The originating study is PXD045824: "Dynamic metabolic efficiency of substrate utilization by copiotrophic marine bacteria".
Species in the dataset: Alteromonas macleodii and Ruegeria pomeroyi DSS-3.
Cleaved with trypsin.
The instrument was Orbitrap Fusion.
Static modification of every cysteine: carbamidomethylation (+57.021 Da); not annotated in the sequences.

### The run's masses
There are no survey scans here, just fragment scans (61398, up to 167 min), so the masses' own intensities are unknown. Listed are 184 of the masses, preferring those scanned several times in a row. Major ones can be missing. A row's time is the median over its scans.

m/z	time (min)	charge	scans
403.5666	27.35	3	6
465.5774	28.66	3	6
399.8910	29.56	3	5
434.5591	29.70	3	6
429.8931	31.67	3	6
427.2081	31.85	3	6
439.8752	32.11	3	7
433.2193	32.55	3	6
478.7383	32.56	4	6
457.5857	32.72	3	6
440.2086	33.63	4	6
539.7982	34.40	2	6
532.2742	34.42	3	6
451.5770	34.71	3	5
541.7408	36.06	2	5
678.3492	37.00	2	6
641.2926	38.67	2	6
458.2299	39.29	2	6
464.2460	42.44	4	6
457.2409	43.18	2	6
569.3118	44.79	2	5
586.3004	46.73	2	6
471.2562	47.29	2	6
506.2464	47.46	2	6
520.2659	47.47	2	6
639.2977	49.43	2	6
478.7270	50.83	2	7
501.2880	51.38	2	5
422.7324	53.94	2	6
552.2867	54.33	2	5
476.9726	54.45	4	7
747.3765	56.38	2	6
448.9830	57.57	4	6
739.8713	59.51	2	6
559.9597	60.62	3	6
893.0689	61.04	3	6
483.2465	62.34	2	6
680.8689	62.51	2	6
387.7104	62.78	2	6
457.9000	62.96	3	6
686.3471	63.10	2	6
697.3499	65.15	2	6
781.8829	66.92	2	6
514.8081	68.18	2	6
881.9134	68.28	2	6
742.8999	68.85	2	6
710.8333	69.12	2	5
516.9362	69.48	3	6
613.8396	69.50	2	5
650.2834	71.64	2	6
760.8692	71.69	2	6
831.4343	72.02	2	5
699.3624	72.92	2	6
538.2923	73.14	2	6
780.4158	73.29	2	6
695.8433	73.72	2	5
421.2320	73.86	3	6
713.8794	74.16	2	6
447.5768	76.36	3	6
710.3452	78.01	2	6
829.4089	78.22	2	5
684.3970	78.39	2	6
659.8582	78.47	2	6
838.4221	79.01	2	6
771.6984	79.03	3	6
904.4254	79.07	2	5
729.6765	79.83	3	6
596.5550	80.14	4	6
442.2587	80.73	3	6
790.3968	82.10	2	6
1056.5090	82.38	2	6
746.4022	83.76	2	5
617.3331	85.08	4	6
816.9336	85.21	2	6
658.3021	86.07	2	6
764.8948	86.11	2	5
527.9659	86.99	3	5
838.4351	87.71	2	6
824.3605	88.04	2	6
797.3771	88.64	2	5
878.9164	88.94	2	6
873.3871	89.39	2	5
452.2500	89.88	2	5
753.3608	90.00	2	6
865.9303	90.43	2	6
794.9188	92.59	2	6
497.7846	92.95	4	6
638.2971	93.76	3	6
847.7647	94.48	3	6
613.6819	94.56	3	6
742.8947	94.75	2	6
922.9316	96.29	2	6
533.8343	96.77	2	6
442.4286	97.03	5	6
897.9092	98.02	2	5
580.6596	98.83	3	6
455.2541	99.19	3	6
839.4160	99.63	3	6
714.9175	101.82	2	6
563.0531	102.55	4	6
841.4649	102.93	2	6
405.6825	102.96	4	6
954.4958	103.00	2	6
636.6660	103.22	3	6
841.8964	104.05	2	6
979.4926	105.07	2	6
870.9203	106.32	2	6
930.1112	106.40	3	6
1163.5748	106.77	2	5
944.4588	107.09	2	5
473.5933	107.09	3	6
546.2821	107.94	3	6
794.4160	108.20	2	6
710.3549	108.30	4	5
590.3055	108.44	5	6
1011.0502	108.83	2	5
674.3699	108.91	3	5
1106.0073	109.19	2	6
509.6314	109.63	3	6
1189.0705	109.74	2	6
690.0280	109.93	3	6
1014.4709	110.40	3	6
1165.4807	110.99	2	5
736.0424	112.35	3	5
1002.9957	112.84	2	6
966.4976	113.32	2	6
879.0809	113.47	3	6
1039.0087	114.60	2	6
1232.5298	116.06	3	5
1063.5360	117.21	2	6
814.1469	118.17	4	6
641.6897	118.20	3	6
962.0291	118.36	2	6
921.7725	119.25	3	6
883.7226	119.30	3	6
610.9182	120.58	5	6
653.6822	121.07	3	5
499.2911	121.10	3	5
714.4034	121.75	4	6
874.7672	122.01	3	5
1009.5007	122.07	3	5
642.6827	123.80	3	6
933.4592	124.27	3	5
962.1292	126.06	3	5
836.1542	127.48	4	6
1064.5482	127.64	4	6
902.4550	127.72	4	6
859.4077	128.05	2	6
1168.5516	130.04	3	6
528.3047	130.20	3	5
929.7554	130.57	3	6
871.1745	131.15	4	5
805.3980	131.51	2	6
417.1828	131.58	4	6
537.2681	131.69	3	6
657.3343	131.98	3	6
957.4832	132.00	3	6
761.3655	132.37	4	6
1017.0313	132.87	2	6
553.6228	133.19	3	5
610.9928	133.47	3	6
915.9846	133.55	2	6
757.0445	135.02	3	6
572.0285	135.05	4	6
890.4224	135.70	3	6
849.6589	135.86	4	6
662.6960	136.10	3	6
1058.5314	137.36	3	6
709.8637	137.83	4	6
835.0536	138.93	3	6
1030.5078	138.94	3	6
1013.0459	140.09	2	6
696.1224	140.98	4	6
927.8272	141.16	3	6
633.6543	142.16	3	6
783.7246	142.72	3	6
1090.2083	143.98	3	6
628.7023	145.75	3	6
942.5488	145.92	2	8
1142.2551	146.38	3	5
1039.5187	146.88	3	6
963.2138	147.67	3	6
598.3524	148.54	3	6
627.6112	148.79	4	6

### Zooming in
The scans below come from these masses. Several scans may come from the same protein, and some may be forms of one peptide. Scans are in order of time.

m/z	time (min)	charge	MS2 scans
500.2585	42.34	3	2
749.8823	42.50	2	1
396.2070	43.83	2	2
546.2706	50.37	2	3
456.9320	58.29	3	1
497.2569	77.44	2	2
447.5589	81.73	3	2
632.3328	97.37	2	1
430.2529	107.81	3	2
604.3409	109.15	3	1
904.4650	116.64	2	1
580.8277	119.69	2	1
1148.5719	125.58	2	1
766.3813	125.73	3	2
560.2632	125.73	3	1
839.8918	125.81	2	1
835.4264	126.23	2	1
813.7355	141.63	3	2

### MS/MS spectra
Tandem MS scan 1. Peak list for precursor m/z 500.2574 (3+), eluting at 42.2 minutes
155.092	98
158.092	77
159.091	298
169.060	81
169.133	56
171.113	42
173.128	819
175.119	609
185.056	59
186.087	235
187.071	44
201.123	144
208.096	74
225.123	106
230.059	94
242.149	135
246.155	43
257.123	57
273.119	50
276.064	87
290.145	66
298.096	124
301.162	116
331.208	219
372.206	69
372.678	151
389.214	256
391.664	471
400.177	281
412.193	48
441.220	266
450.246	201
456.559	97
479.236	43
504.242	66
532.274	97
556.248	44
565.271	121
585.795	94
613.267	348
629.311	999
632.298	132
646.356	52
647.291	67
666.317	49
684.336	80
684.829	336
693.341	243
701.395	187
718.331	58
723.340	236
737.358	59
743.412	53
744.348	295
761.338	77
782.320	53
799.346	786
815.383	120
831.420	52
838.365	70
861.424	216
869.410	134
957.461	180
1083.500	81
Proposed peptide: LQSGRPVEGADVDR
Confidence: very high
Identified fragments:
158.092	y1-NH3
175.119	y1
225.123	b2-NH3
242.149	b2
273.119	y2-NH3
290.145	y2
301.162	internal SGR
389.214	y3
479.236	y9 2+
504.242	y4
585.795	y11 2+
629.311	y12 2+
632.298	y6
684.336	y13-H2O 2+
684.829	y13-NH3 2+
693.341	y13 2+
761.338	y7
957.461	y9

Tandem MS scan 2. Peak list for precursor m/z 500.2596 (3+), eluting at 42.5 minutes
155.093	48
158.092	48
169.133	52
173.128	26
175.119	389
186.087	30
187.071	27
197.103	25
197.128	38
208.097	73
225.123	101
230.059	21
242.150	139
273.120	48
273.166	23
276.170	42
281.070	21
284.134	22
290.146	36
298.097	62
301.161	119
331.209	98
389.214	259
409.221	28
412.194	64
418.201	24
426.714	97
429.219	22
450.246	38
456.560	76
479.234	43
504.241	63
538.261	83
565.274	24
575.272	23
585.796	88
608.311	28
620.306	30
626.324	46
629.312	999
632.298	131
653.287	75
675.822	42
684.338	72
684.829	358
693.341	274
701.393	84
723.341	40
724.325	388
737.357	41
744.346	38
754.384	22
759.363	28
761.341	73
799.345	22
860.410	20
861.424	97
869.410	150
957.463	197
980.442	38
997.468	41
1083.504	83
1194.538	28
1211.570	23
The same precursor as scan 1 and at about the same time. Shared peaks include that scan's y4, y6, y7, y9, y9 2+, y11 2+, y12 2+ and y13 2+.
Proposed peptide: LQSGRPVEGADVDR
Confidence: very high
Identified fragments:
158.092	y1-NH3
169.133	internal PV-CO
175.119	y1
187.071	internal EG
197.128	internal PV
225.123	b2-NH3
242.150	b2
273.120	y2-NH3
290.146	y2
301.161	internal SGR
389.214	y3
429.219	internal QSGR
479.234	y9 2+
504.241	y4
575.272	y5
585.796	y11 2+
620.306	y12-H2O 2+
629.312	y12 2+
632.298	y6
684.338	y13-H2O 2+
684.829	y13-NH3 2+
693.341	y13 2+
761.341	y7
860.410	y8
957.463	y9
Likely interfering peptide: FKADEAYR (2+), giving b2 276.170, y3 409.221, y4 538.261, y5 653.287, y6 724.325

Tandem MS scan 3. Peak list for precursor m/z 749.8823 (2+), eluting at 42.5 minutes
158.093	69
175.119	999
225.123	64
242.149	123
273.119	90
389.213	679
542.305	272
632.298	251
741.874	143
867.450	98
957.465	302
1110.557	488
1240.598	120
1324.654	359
The same neutral mass as scan 1, in a different charge state and at about the same time. The peaks in common include that scan's b2, y1, y3, y6 and y9.
Proposed peptide: LQSGRPVEGADVDR
Confidence: high
Identified fragments:
158.093	y1-NH3
175.119	y1
225.123	b2-NH3
242.149	b2
273.119	y2-NH3
389.213	y3
542.305	b5
632.298	y6
957.465	y9
1110.557	b11
1240.598	y12-NH3
1324.654	b13

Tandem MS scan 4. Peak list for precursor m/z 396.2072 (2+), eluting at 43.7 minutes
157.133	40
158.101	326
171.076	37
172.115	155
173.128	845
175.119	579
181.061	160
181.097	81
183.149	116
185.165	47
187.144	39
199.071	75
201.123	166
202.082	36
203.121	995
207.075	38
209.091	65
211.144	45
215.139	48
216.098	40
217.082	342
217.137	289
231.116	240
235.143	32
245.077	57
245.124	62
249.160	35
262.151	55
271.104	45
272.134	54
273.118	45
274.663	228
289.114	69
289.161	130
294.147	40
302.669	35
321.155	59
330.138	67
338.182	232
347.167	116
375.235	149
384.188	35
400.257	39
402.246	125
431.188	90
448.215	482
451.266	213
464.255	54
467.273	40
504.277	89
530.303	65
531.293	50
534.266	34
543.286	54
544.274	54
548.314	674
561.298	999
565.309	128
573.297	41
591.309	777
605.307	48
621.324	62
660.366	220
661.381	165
Proposed peptide: MVITGDR
Confidence: very high
Identified fragments:
175.119	y1
203.121	a2
216.098	y4-NH3 2+
231.116	b2
272.134	y2-H2O
273.118	y2-NH3
330.138	y3-NH3
347.167	y3
431.188	y4-NH3
448.215	y4
543.286	y5-H2O
544.274	y5-NH3
561.298	y5
660.366	y6

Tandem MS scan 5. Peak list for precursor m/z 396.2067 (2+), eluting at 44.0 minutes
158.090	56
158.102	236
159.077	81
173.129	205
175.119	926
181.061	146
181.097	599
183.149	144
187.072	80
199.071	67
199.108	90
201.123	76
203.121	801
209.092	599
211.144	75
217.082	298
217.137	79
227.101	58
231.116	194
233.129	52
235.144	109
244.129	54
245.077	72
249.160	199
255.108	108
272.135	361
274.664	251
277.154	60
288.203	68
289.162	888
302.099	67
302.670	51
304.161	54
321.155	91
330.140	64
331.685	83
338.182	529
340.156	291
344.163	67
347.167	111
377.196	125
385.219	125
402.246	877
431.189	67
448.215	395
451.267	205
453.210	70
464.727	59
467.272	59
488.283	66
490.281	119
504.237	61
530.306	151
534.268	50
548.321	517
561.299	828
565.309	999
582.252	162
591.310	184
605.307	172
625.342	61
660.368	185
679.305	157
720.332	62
Same precursor as scan 4 and at about the same time. Shared peaks include that scan's b2, y1, y3, y4, y5 and y6.
Proposed peptide: MVITGDR
Confidence: very high
Identified fragments:
158.090	y1-NH3
175.119	y1
203.121	a2
231.116	b2
272.135	y2-H2O
330.140	y3-NH3
347.167	y3
431.189	y4-NH3
448.215	y4
561.299	y5
660.368	y6

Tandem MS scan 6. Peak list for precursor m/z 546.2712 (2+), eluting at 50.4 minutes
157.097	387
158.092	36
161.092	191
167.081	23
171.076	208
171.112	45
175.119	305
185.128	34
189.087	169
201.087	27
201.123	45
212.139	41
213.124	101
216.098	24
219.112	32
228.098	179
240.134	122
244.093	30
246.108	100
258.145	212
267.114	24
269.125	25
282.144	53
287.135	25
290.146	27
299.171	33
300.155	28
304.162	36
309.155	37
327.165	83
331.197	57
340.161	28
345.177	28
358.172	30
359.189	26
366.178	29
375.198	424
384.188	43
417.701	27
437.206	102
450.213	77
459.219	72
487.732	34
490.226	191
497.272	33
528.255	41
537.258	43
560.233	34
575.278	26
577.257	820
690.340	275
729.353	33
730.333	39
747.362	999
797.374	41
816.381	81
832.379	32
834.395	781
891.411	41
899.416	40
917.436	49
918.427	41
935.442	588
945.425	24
Proposed peptide: GVTSGLSDAER
Confidence: very high
Identified fragments:
157.097	b2
158.092	y1-NH3
161.092	internal TS-CO
171.076	internal TS-H2O
171.112	internal GL
175.119	y1
189.087	internal TS
201.087	internal AE
201.123	internal VT
228.098	internal TSG-H2O
240.134	b3-H2O
246.108	internal TSG
258.145	b3
287.135	y2-NH3
304.162	y2
327.165	b4-H2O
345.177	b4
358.172	y3-NH3
359.189	internal TSGL
375.198	y3
384.188	b5-H2O
417.701	y8 2+
459.219	y9-H2O 2+
490.226	y4
497.272	b6-H2O
560.233	y5-NH3
577.257	y5
690.340	y6
729.353	y7-H2O
730.333	y7-NH3
747.362	y7
816.381	y8-H2O
834.395	y8
899.416	b10-H2O
935.442	y9

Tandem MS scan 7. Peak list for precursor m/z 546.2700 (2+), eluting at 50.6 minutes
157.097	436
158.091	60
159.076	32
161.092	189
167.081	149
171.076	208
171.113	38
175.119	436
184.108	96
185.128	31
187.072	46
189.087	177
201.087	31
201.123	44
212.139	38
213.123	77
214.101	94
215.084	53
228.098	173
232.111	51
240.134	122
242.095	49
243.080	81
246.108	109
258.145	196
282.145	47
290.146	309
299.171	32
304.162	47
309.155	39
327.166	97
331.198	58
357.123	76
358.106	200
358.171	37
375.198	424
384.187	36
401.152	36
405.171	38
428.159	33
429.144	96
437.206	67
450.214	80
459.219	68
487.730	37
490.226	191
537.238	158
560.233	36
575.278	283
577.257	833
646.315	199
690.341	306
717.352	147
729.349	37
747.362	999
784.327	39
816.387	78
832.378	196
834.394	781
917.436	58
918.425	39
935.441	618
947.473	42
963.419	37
The same precursor as scan 6 and at about the same time. Shared peaks include that scan's y2, y3, y4, y5, y6, y7, y8 and y9.
Proposed peptide: GVTSGLSDAER
Confidence: very high
Identified fragments:
157.097	b2
158.091	y1-NH3
159.076	internal DA-CO
161.092	internal TS-CO
171.076	internal TS-H2O
171.113	internal GL
175.119	y1
187.072	internal DA
189.087	internal TS
201.087	internal AE
201.123	internal VT
228.098	internal TSG-H2O
240.134	b3-H2O
246.108	internal TSG
258.145	b3
304.162	y2
327.166	b4-H2O
358.171	y3-NH3
375.198	y3
384.187	b5-H2O
459.219	y9-H2O 2+
490.226	y4
560.233	y5-NH3
577.257	y5
690.341	y6
729.349	y7-H2O
747.362	y7
816.387	y8-H2O
834.394	y8
935.441	y9
Likely interfering peptide: QMDAAGLDDR (2+), giving y2 290.146, y3 405.171, y5 575.278, y6 646.315, y7 717.352, y8 832.378, y9 963.419

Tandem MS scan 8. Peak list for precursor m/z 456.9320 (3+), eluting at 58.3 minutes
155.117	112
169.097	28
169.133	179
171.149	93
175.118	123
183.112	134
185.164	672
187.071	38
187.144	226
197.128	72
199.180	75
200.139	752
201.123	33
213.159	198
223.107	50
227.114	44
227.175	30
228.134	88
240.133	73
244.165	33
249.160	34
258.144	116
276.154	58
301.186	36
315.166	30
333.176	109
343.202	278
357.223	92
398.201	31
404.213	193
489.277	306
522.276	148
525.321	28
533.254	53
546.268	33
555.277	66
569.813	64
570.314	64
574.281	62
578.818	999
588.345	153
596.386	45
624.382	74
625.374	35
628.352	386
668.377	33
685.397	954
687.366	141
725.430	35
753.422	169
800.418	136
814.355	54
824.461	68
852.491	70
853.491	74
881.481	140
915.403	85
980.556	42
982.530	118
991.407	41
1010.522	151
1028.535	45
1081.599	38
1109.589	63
Proposed peptide: IVLSRPAVEAGEK
Confidence: very high
Identified fragments:
185.164	a2
213.159	b2
258.144	y2-H2O
276.154	y2
315.166	y3-H2O
333.176	y3
357.223	internal LSR
404.213	y4
522.276	y10 2+
533.254	y5
569.813	y11-H2O 2+
570.314	y11-H2O 2+ 13C
578.818	y11 2+
628.352	y12 2+
800.418	y8

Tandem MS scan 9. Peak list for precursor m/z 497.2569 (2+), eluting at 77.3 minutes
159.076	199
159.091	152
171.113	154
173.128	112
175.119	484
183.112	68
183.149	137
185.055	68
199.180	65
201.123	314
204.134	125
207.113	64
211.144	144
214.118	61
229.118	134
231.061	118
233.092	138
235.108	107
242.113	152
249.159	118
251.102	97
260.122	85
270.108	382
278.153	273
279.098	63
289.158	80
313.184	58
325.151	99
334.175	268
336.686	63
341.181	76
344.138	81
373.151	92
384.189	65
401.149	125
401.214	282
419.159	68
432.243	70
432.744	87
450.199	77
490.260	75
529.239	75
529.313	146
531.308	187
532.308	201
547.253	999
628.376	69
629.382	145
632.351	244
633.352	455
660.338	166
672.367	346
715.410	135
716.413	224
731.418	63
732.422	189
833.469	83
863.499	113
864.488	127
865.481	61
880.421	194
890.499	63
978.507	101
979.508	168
Proposed peptide: LGYLPGDMK
Confidence: very high
Identified fragments:
171.113	b2
270.108	internal PGD
278.153	y2
334.175	b3
401.149	internal PGDM
450.199	y4
529.239	y5-H2O
547.253	y5
660.338	y6
880.421	y8

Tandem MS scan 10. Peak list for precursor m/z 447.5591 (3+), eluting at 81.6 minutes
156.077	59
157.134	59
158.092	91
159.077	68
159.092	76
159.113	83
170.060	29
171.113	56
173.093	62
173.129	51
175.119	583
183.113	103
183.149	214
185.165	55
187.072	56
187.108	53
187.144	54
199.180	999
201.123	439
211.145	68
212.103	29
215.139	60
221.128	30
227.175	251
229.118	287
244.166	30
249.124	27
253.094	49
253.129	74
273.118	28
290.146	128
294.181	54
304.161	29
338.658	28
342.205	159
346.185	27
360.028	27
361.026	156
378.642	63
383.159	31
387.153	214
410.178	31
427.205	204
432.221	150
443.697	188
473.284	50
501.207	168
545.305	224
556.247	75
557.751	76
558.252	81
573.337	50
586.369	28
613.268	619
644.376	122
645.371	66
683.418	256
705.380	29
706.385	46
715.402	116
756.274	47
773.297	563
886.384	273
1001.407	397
Proposed peptide: LLIDLCGEHDR
Confidence: very high
Identified fragments:
158.092	y1-NH3
159.077	internal GE-CO
175.119	y1
187.072	internal GE
199.180	a2
201.123	internal ID-CO
227.175	b2
229.118	internal ID
253.094	internal HD
273.118	y2-NH3
290.146	y2
378.642	y6-NH3 2+
387.153	y6 2+
410.178	y3-NH3
427.205	y3
443.697	y7 2+
501.207	y8 2+
556.247	y4
557.751	y9 2+
558.252	y9 2+ 13C
613.268	y5
756.274	y6-NH3
773.297	y6
886.384	y7
1001.407	y8

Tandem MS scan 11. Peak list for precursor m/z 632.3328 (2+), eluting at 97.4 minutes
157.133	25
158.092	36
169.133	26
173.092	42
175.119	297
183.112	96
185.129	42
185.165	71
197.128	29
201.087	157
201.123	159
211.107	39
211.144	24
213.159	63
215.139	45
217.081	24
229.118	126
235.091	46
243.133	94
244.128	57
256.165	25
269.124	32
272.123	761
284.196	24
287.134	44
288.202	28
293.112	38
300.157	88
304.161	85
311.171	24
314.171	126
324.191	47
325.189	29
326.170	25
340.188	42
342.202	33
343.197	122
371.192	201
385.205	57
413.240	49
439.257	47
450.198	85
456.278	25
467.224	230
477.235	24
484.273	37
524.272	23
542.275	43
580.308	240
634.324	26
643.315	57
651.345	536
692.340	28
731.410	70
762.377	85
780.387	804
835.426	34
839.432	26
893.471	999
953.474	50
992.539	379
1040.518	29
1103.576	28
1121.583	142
Proposed peptide: AAEVLEALYER
Confidence: very high
Identified fragments:
157.133	internal AL-CO
158.092	y1-NH3
173.092	internal AE-CO
175.119	y1
185.129	internal AL
185.165	internal VL-CO
201.087	internal AE
201.123	internal EV-CO
211.107	internal EV-H2O
213.159	internal VL
215.139	internal LE-CO
229.118	internal EV
243.133	internal LE
244.128	a3
272.123	b3
287.134	y2-NH3
293.112	internal YE
300.157	internal AEV
304.161	y2
314.171	internal LEA
324.191	internal EVL-H2O
342.202	internal EVL
343.197	a4
371.192	b4
413.240	internal AEVL
450.198	y3-NH3
456.278	a5
467.224	y3
477.235	internal EALY
484.273	b5
580.308	y4
634.324	y5-NH3
651.345	y5
762.377	y6-H2O
780.387	y6
893.471	y7
992.539	y8
1103.576	y9-H2O
1121.583	y9

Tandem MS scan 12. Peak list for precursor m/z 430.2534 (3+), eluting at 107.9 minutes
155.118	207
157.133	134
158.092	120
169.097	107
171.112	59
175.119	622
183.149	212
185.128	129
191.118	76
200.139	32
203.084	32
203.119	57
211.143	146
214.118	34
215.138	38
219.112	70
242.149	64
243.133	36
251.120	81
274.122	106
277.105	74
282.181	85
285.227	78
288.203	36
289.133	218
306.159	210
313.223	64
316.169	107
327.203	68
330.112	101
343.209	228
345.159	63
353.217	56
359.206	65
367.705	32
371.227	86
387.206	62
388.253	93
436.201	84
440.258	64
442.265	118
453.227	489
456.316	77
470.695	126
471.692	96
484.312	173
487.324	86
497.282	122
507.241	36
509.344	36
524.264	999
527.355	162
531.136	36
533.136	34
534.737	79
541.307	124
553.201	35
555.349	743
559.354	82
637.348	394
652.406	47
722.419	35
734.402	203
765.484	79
Proposed peptide: KIEIAPLAFMR
Confidence: very high
Identified fragments:
157.133	internal IA-CO
158.092	y1-NH3
169.097	internal AP
175.119	y1
183.149	internal PL-CO
185.128	internal IA
191.118	internal AF-CO
211.143	internal PL
215.138	internal IE-CO
219.112	internal AF
243.133	internal IE
282.181	internal IAP
289.133	y2-NH3
306.159	y2
353.217	b3-H2O
367.705	y6 2+
371.227	b3
436.201	y3-NH3
453.227	y3
456.316	a4
484.312	b4
507.241	y4-NH3
524.264	y4
527.355	a5
555.349	b5
637.348	y5
652.406	b6
734.402	y6
765.484	b7

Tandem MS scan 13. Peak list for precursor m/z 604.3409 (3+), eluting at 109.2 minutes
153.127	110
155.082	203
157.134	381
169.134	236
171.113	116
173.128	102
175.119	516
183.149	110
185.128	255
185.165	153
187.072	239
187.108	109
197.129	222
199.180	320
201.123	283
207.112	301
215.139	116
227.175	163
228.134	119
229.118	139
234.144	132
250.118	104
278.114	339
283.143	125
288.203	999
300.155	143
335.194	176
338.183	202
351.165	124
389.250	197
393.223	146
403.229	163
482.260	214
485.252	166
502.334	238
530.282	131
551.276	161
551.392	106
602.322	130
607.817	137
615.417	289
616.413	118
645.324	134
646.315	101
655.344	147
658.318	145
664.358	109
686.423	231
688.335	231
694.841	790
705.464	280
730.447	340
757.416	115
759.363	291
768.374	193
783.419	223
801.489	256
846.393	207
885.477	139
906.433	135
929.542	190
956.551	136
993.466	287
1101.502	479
Proposed peptide: LLKPVPGISFNYFTSK
Confidence: very high
Identified fragments:
169.134	b3-H2O 2+
199.180	a2
227.175	b2
234.144	y2
335.194	y3
482.260	y4
551.392	b5
645.324	y5
705.464	b7
759.363	y6
906.433	y7
993.466	y8
Likely interfering peptide: TVHFIGAGPGAADLLTLR (3+), giving y1 175.119, b2 201.123, y2 288.203, b3 338.183, y3 389.250, b4 485.252, y4 502.334, y5 615.417, y6 730.447, y9 929.542

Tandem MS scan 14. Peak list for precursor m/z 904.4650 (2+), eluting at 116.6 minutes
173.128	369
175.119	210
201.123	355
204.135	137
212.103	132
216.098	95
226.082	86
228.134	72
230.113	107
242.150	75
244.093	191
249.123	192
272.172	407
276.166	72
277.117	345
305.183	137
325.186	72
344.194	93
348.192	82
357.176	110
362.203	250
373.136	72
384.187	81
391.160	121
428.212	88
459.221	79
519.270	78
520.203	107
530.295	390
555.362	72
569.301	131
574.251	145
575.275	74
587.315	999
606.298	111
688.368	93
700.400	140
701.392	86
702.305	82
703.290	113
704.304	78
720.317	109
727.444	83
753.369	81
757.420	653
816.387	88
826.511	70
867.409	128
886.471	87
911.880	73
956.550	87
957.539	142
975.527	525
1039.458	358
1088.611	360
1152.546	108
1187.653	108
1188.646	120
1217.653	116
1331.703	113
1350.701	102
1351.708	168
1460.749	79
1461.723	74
Proposed peptide: SLFENELAFGIGPAGTGK
Confidence: very high
Identified fragments:
173.128	a2
201.123	b2
204.135	y2
212.103	internal AGT-H2O
216.098	internal GTG
226.082	internal EN-H2O
228.134	internal GIG
230.113	internal AGT
244.093	internal EN
305.183	y3
325.186	internal GIGP
344.194	y4-H2O
348.192	b3
357.176	internal NEL
362.203	y4
373.136	internal ENE
384.187	internal PAGTG
391.160	internal FEN
428.212	internal NELA
459.221	b4-H2O
520.203	internal FENE
530.295	y6
569.301	y7-H2O
574.251	b5-NH3
587.315	y7
700.400	y8
702.305	b6-H2O
703.290	b6-NH3
720.317	b6
757.420	y9
886.471	y10-H2O
975.527	y11
1088.611	y12
1217.653	y13
1331.703	y14
1460.749	y15
Likely interfering peptide: FEAGLGLPNSTETNQLGDNFSGWTR (3+), giving y1 175.119, y2 276.166, b2 277.117, y4 519.270, y5 606.298, b7 688.368, y6 753.369, y7 867.409, y9 1039.458, y10 1152.546

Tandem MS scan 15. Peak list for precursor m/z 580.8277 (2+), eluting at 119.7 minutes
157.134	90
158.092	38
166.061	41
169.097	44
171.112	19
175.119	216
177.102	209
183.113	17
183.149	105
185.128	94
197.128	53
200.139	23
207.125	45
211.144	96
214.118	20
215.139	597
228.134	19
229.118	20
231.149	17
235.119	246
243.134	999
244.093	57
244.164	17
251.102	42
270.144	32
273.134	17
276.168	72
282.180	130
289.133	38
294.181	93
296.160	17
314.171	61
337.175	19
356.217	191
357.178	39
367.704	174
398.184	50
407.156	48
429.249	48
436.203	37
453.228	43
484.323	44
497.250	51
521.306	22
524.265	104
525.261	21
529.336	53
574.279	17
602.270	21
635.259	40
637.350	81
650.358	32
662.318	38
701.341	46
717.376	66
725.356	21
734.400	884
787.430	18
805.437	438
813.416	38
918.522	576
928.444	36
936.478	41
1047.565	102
Compared with scan 12, this peptide measures about 128.10 Da lighter. Shared peaks include that scan's y1, y3, y4, y5, y6 and y6 2+. Moved by the same mass: scan 12's b3 to 243.134 (b2 here), b4 to 356.217 (b3 here).
Proposed peptide: IEIAPLAFMR
Confidence: very high
Identified fragments:
157.134	internal IA-CO
158.092	y1-NH3
169.097	internal AP
175.119	y1
183.149	internal PL-CO
185.128	internal IA
211.144	internal PL
215.139	a2
243.134	b2
282.180	internal IAP
289.133	y2-NH3
296.160	internal EIA-H2O
314.171	internal EIA
356.217	b3
367.704	y6 2+
429.249	internal PLAF
436.203	y3-NH3
453.228	y3
524.265	y4
637.350	y5
717.376	y6-NH3
734.400	y6
805.437	y7
918.522	y8
1047.565	y9

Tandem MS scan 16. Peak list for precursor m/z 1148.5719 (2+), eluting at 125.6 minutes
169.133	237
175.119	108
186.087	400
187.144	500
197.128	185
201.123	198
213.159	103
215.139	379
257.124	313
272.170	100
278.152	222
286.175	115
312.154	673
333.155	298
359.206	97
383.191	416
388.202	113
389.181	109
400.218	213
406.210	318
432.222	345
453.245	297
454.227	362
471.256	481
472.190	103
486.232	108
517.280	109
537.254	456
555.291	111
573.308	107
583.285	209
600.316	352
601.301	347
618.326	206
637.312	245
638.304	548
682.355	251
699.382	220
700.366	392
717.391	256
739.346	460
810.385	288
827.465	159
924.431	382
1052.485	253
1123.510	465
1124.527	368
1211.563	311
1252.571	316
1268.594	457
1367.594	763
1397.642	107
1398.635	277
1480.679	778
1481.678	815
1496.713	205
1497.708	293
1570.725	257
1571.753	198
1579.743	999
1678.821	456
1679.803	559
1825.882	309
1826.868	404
Proposed peptide: TLANAFVVLDEAQNATTMQMK
Confidence: very high
Identified fragments:
186.087	internal AN
187.144	a2
197.128	b2-H2O
213.159	internal VL
215.139	b2
257.124	internal ANA
278.152	y2
286.175	b3
333.155	internal NAF
383.191	b4-NH3
388.202	y3-H2O
389.181	y3-NH3
400.218	b4
406.210	y3
432.222	internal NAFV
453.245	b5-H2O
454.227	b5-NH3
471.256	b5
537.254	y4
600.316	b6-H2O
601.301	b6-NH3
618.326	b6
638.304	y5
699.382	b7-H2O
700.366	b7-NH3
717.391	b7
739.346	y6
810.385	y7
924.431	y8
1052.485	y9
1123.510	y10
1252.571	y11
1367.594	y12
1480.679	y13
1481.678	y13 13C
1579.743	y14
1678.821	y15
1825.882	y16

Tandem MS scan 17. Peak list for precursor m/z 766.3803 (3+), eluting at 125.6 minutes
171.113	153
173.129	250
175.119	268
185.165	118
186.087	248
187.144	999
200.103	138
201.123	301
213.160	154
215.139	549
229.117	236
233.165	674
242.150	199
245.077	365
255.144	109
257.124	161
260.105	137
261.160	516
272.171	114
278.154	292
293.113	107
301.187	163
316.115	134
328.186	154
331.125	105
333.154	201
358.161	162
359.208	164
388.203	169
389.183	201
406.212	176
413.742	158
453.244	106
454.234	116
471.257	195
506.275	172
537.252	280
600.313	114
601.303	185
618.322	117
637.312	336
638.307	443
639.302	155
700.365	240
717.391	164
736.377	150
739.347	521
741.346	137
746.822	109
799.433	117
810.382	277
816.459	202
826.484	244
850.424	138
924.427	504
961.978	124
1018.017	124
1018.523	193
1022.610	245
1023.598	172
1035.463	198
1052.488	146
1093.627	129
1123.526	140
Proposed peptide: TLANAFVVLDEAQNATTMQMK with an M+1 precursor
Confidence: very high
Identified fragments:
185.165	internal VL-CO
186.087	internal AN
187.144	a2
200.103	internal AQ
201.123	internal LD-CO
213.160	internal VL
215.139	b2
229.117	internal LD
245.077	internal DE
257.124	internal ANA
260.105	internal MQ
278.154	y2
316.115	internal DEA
328.186	internal VLD
333.154	internal NAF
358.161	internal LDE
388.203	y3-H2O
389.183	y3-NH3
406.212	y3
453.244	b5-H2O
454.234	b5-NH3
471.257	b5
537.252	y4
600.313	b6-H2O
601.303	b6-NH3
618.322	b6
638.307	y5
700.365	b7-NH3
717.391	b7
739.347	y6
799.433	b8-NH3
810.382	y7
816.459	b8
924.427	y8
1035.463	y9-NH3
1052.488	y9
1123.526	y10

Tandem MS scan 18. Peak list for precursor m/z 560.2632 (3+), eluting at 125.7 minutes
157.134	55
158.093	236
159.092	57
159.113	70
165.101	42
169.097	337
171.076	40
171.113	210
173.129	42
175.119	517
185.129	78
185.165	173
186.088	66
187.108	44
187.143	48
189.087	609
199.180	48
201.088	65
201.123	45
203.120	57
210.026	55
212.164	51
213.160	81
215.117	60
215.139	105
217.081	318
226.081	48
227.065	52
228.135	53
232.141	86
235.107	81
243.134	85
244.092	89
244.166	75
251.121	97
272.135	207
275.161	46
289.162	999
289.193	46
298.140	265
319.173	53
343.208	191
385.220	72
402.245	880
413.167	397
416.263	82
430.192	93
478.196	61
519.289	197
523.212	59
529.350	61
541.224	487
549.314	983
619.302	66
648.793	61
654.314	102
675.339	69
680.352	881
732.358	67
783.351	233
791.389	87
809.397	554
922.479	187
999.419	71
Proposed peptide: DTPAEDQLEMFLGGR
Confidence: very high
Identified fragments:
158.093	y1-NH3
169.097	internal PA
171.113	internal LG
175.119	y1
189.087	a2
201.088	internal AE
215.139	internal LE-CO
217.081	b2
228.135	internal LGG
232.141	y2
243.134	internal LE
244.092	internal DQ
272.135	y3-NH3
275.161	y5 2+
289.162	y3
298.140	internal PAE
385.220	y4-NH3
402.245	y4
413.167	internal PAED
541.224	internal PAEDQ
549.314	y5
680.352	y6
791.389	y7-H2O
809.397	y7
922.479	y8
999.419	b9

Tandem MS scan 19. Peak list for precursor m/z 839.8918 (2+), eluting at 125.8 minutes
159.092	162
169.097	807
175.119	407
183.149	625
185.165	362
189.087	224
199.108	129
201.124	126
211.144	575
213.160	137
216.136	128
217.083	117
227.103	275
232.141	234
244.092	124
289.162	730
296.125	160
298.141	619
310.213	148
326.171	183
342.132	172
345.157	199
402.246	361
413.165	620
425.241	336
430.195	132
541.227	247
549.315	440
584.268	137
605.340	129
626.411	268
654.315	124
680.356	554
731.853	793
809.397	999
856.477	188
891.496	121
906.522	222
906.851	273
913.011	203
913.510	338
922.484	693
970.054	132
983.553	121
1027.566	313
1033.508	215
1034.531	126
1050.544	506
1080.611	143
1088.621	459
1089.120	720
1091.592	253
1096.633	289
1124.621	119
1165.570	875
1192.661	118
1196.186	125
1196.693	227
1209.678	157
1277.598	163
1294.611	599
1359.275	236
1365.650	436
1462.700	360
Same neutral mass as scan 18, in a different charge state and at about the same time. Recurring here: that scan's y1, y2, y3, y4, y5, y6, y7 and y8.
Proposed peptide: DTPAEDQLEMFLGGR
Confidence: very high
Identified fragments:
169.097	internal PA
175.119	y1
189.087	a2
199.108	internal TP
217.083	b2
232.141	y2
244.092	internal DQ
289.162	y3
296.125	b3-H2O
298.141	internal PAE
402.246	y4
413.165	internal PAED
541.227	internal PAEDQ
549.315	y5
654.315	internal PAEDQL
680.356	y6
731.853	y13 2+
809.397	y7
922.484	y8
1033.508	y9-NH3
1050.544	y9
1165.570	y10
1294.611	y11
1365.650	y12
1462.700	y13

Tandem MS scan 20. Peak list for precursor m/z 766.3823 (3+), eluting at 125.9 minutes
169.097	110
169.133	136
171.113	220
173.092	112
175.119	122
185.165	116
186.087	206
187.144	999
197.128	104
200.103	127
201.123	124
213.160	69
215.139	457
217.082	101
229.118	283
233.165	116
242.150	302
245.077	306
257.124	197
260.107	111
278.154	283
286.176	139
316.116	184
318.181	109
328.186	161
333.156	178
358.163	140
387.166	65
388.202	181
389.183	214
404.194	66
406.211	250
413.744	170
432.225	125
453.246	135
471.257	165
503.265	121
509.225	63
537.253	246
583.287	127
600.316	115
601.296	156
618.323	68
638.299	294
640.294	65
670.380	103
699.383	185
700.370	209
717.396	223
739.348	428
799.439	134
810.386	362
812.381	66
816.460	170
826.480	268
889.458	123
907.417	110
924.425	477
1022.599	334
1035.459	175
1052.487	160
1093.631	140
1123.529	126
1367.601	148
Proposed peptide: TLANAFVVLDEAQNATTMQMK with an M+1 precursor
Confidence: very high
Identified fragments:
173.092	internal AT
185.165	internal VL-CO
186.087	internal AN
187.144	a2
197.128	b2-H2O
200.103	internal AQ
201.123	internal LD-CO
213.160	internal VL
215.139	b2
217.082	internal DE-CO
229.118	internal LD
245.077	internal DE
257.124	internal ANA
260.107	internal MQ
278.154	y2
286.176	b3
316.116	internal DEA
318.181	internal AFV
328.186	internal VLD
333.156	internal NAF
358.163	internal LDE
388.202	y3-H2O
389.183	y3-NH3
404.194	internal ANAF
406.211	y3
432.225	internal NAFV
453.246	b5-H2O
471.257	b5
537.253	y4
600.316	b6-H2O
601.296	b6-NH3
618.323	b6
638.299	y5
699.383	b7-H2O
700.370	b7-NH3
717.396	b7
739.348	y6
799.439	b8-NH3
810.386	y7
816.460	b8
924.425	y8
1035.459	y9-NH3
1052.487	y9
1123.529	y10
1367.601	y12

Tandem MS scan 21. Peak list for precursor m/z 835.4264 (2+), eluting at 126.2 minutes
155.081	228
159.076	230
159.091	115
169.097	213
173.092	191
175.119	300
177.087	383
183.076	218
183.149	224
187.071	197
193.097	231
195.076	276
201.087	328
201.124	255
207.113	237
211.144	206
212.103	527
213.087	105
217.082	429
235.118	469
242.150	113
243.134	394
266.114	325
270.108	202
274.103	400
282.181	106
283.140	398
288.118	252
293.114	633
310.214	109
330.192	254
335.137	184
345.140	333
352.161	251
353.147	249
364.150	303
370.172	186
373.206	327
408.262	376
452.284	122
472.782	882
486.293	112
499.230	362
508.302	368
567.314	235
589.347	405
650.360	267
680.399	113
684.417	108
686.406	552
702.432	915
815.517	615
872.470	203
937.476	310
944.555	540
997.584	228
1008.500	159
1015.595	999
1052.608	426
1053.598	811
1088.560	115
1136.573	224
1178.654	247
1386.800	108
Proposed peptide: HPLVAAIIEAYEADTG
Confidence: very high
Identified fragments:
159.076	y2-H2O
177.087	y2
235.118	b2
242.150	internal VAA
270.108	internal ADT-H2O
274.103	y3-H2O
288.118	internal ADT
310.214	internal PLV
330.192	b3-H2O
345.140	y4-H2O
364.150	internal EAY
408.262	b8 2+
452.284	internal PLVAA
472.782	b9 2+
508.302	b10 2+
589.347	b6
684.417	b7-H2O
702.432	b7
815.517	b8
944.555	b9
997.584	b10-H2O
1015.595	b10
1178.654	b11
Likely interfering peptide: NPASFVPDILGALPEK (2+), giving b2 212.103, b3 283.140, b4 370.172, y3 373.206, y4 486.293

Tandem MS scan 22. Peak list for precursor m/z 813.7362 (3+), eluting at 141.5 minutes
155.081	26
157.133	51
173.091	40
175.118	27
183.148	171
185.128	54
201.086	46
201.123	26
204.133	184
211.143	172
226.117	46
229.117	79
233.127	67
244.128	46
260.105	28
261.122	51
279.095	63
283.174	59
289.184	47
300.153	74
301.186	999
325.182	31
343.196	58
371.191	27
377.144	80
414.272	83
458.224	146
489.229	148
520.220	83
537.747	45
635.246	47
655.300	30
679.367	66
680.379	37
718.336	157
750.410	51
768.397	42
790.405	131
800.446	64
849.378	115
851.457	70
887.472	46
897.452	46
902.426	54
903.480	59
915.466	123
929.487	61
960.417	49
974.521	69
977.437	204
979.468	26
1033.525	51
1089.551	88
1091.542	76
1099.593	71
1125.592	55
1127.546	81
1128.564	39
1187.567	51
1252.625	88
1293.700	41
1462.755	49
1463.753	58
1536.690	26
Proposed peptide: DKVDPYMQPLYDALNDFLPGK
Confidence: very high
Identified fragments:
155.081	internal PG
157.133	internal AL-CO
183.148	internal PL-CO
185.128	internal AL
204.133	y2
211.143	internal PL
226.117	b2-H2O
233.127	internal PY-CO
244.128	b2
260.105	internal MQ
261.122	internal PY
279.095	internal YD
283.174	y3-H2O
300.153	internal DAL
301.186	y3
325.182	b3-H2O
343.196	b3
377.144	internal NDF
414.272	y4
458.224	b4
489.229	internal PLYD
520.220	internal PYMQ
537.747	b9 2+
718.336	b6
790.405	y7
849.378	b7
903.480	y8
960.417	b8-NH3
974.521	y9
977.437	b8
1089.551	y10
1187.567	b10
1252.625	y11
1462.755	y13
1463.753	y13 13C
1536.690	b13
Likely interfering peptide: EALGQTLDLADYAVQTAGSFVAAK (3+), giving b2 201.086, y3 289.184, b4 371.191, y8 750.410, y9 851.457, b11 1127.546

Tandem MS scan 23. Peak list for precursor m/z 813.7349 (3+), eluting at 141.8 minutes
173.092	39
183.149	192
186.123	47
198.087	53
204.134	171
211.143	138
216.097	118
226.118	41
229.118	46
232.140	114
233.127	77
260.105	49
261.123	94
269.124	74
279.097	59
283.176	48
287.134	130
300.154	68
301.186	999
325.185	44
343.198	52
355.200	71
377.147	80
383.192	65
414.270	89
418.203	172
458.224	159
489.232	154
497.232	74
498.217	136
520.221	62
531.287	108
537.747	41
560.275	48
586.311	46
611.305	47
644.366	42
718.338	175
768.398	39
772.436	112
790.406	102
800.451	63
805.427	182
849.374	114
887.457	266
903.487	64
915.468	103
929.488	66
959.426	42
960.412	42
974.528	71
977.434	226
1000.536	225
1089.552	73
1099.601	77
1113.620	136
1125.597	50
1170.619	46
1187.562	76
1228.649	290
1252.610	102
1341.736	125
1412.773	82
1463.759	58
The same precursor as scan 22 and at about the same time. Recurring here: scan 22's y2, y3, y4, y7, y8, y9, y10 and y11.
Proposed peptide: DKVDPYMQPLYDALNDFLPGK
Confidence: very high
Identified fragments:
183.149	internal PL-CO
186.123	y2-H2O
204.134	y2
211.143	internal PL
226.118	b2-H2O
233.127	internal PY-CO
260.105	internal MQ
261.123	internal PY
279.097	internal YD
283.176	y3-H2O
300.154	internal DAL
301.186	y3
325.185	b3-H2O
343.198	b3
377.147	internal NDF
414.270	y4
458.224	b4
489.232	internal PLYD
520.221	internal PYMQ
537.747	b9 2+
718.338	b6
790.406	y7
849.374	b7
903.487	y8
959.426	b8-H2O
960.412	b8-NH3
974.528	y9
977.434	b8
1089.552	y10
1187.562	b10
1252.610	y11

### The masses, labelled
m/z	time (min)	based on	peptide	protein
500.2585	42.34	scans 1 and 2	LQSGRPVEGADVDR	PhoH-like protein (Q5LLK3)
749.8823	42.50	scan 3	LQSGRPVEGADVDR	PhoH-like protein (Q5LLK3)
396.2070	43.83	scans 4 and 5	MVITGDR	PhoH-like protein (Q5LLK3)
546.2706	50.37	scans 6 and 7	GVTSGLSDAER	PhoH-like protein (Q5LLK3)
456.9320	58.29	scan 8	IVLSRPAVEAGEK	PhoH-like protein (Q5LLK3)
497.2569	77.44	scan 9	LGYLPGDMK	PhoH-like protein (Q5LLK3)
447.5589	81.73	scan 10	LLIDLCGEHDR	PhoH-like protein (Q5LLK3)
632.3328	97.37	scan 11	AAEVLEALYER	PhoH-like protein (Q5LLK3)
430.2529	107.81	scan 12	KIEIAPLAFMR	PhoH-like protein (Q5LLK3)
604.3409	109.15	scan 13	LLKPVPGISFNYFTSK	PhoH-like protein (Q5LLK3)
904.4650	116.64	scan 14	SLFENELAFGIGPAGTGK	PhoH-like protein (Q5LLK3)
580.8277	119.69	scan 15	IEIAPLAFMR	PhoH-like protein (Q5LLK3)
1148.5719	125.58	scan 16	TLANAFVVLDEAQNATTMQMK	PhoH-like protein (Q5LLK3)
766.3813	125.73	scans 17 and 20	TLANAFVVLDEAQNATTMQMK with an M+1 precursor	PhoH-like protein (Q5LLK3)
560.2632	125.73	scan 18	DTPAEDQLEMFLGGR	PhoH-like protein (Q5LLK3)
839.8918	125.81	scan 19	DTPAEDQLEMFLGGR	PhoH-like protein (Q5LLK3)
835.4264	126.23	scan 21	HPLVAAIIEAYEADTG	PhoH-like protein (Q5LLK3)
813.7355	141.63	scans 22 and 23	DKVDPYMQPLYDALNDFLPGK	PhoH-like protein (Q5LLK3)

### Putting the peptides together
- Scans 1, 2, 3, 4, 5, 6, 7, 8, 9, 10, 11, 12, 13, 14, 15, 16, 17, 18, 19, 20, 21, 22 and 23: 15 peptides of PhoH-like protein (SPOA0006, Q5LLK3). These scans cover residues 27-37, 69-93, 105-119, 142-159, 179-221, 231-241, 244-264, 276-282, 290-316 and 321-336 of its 336 residues.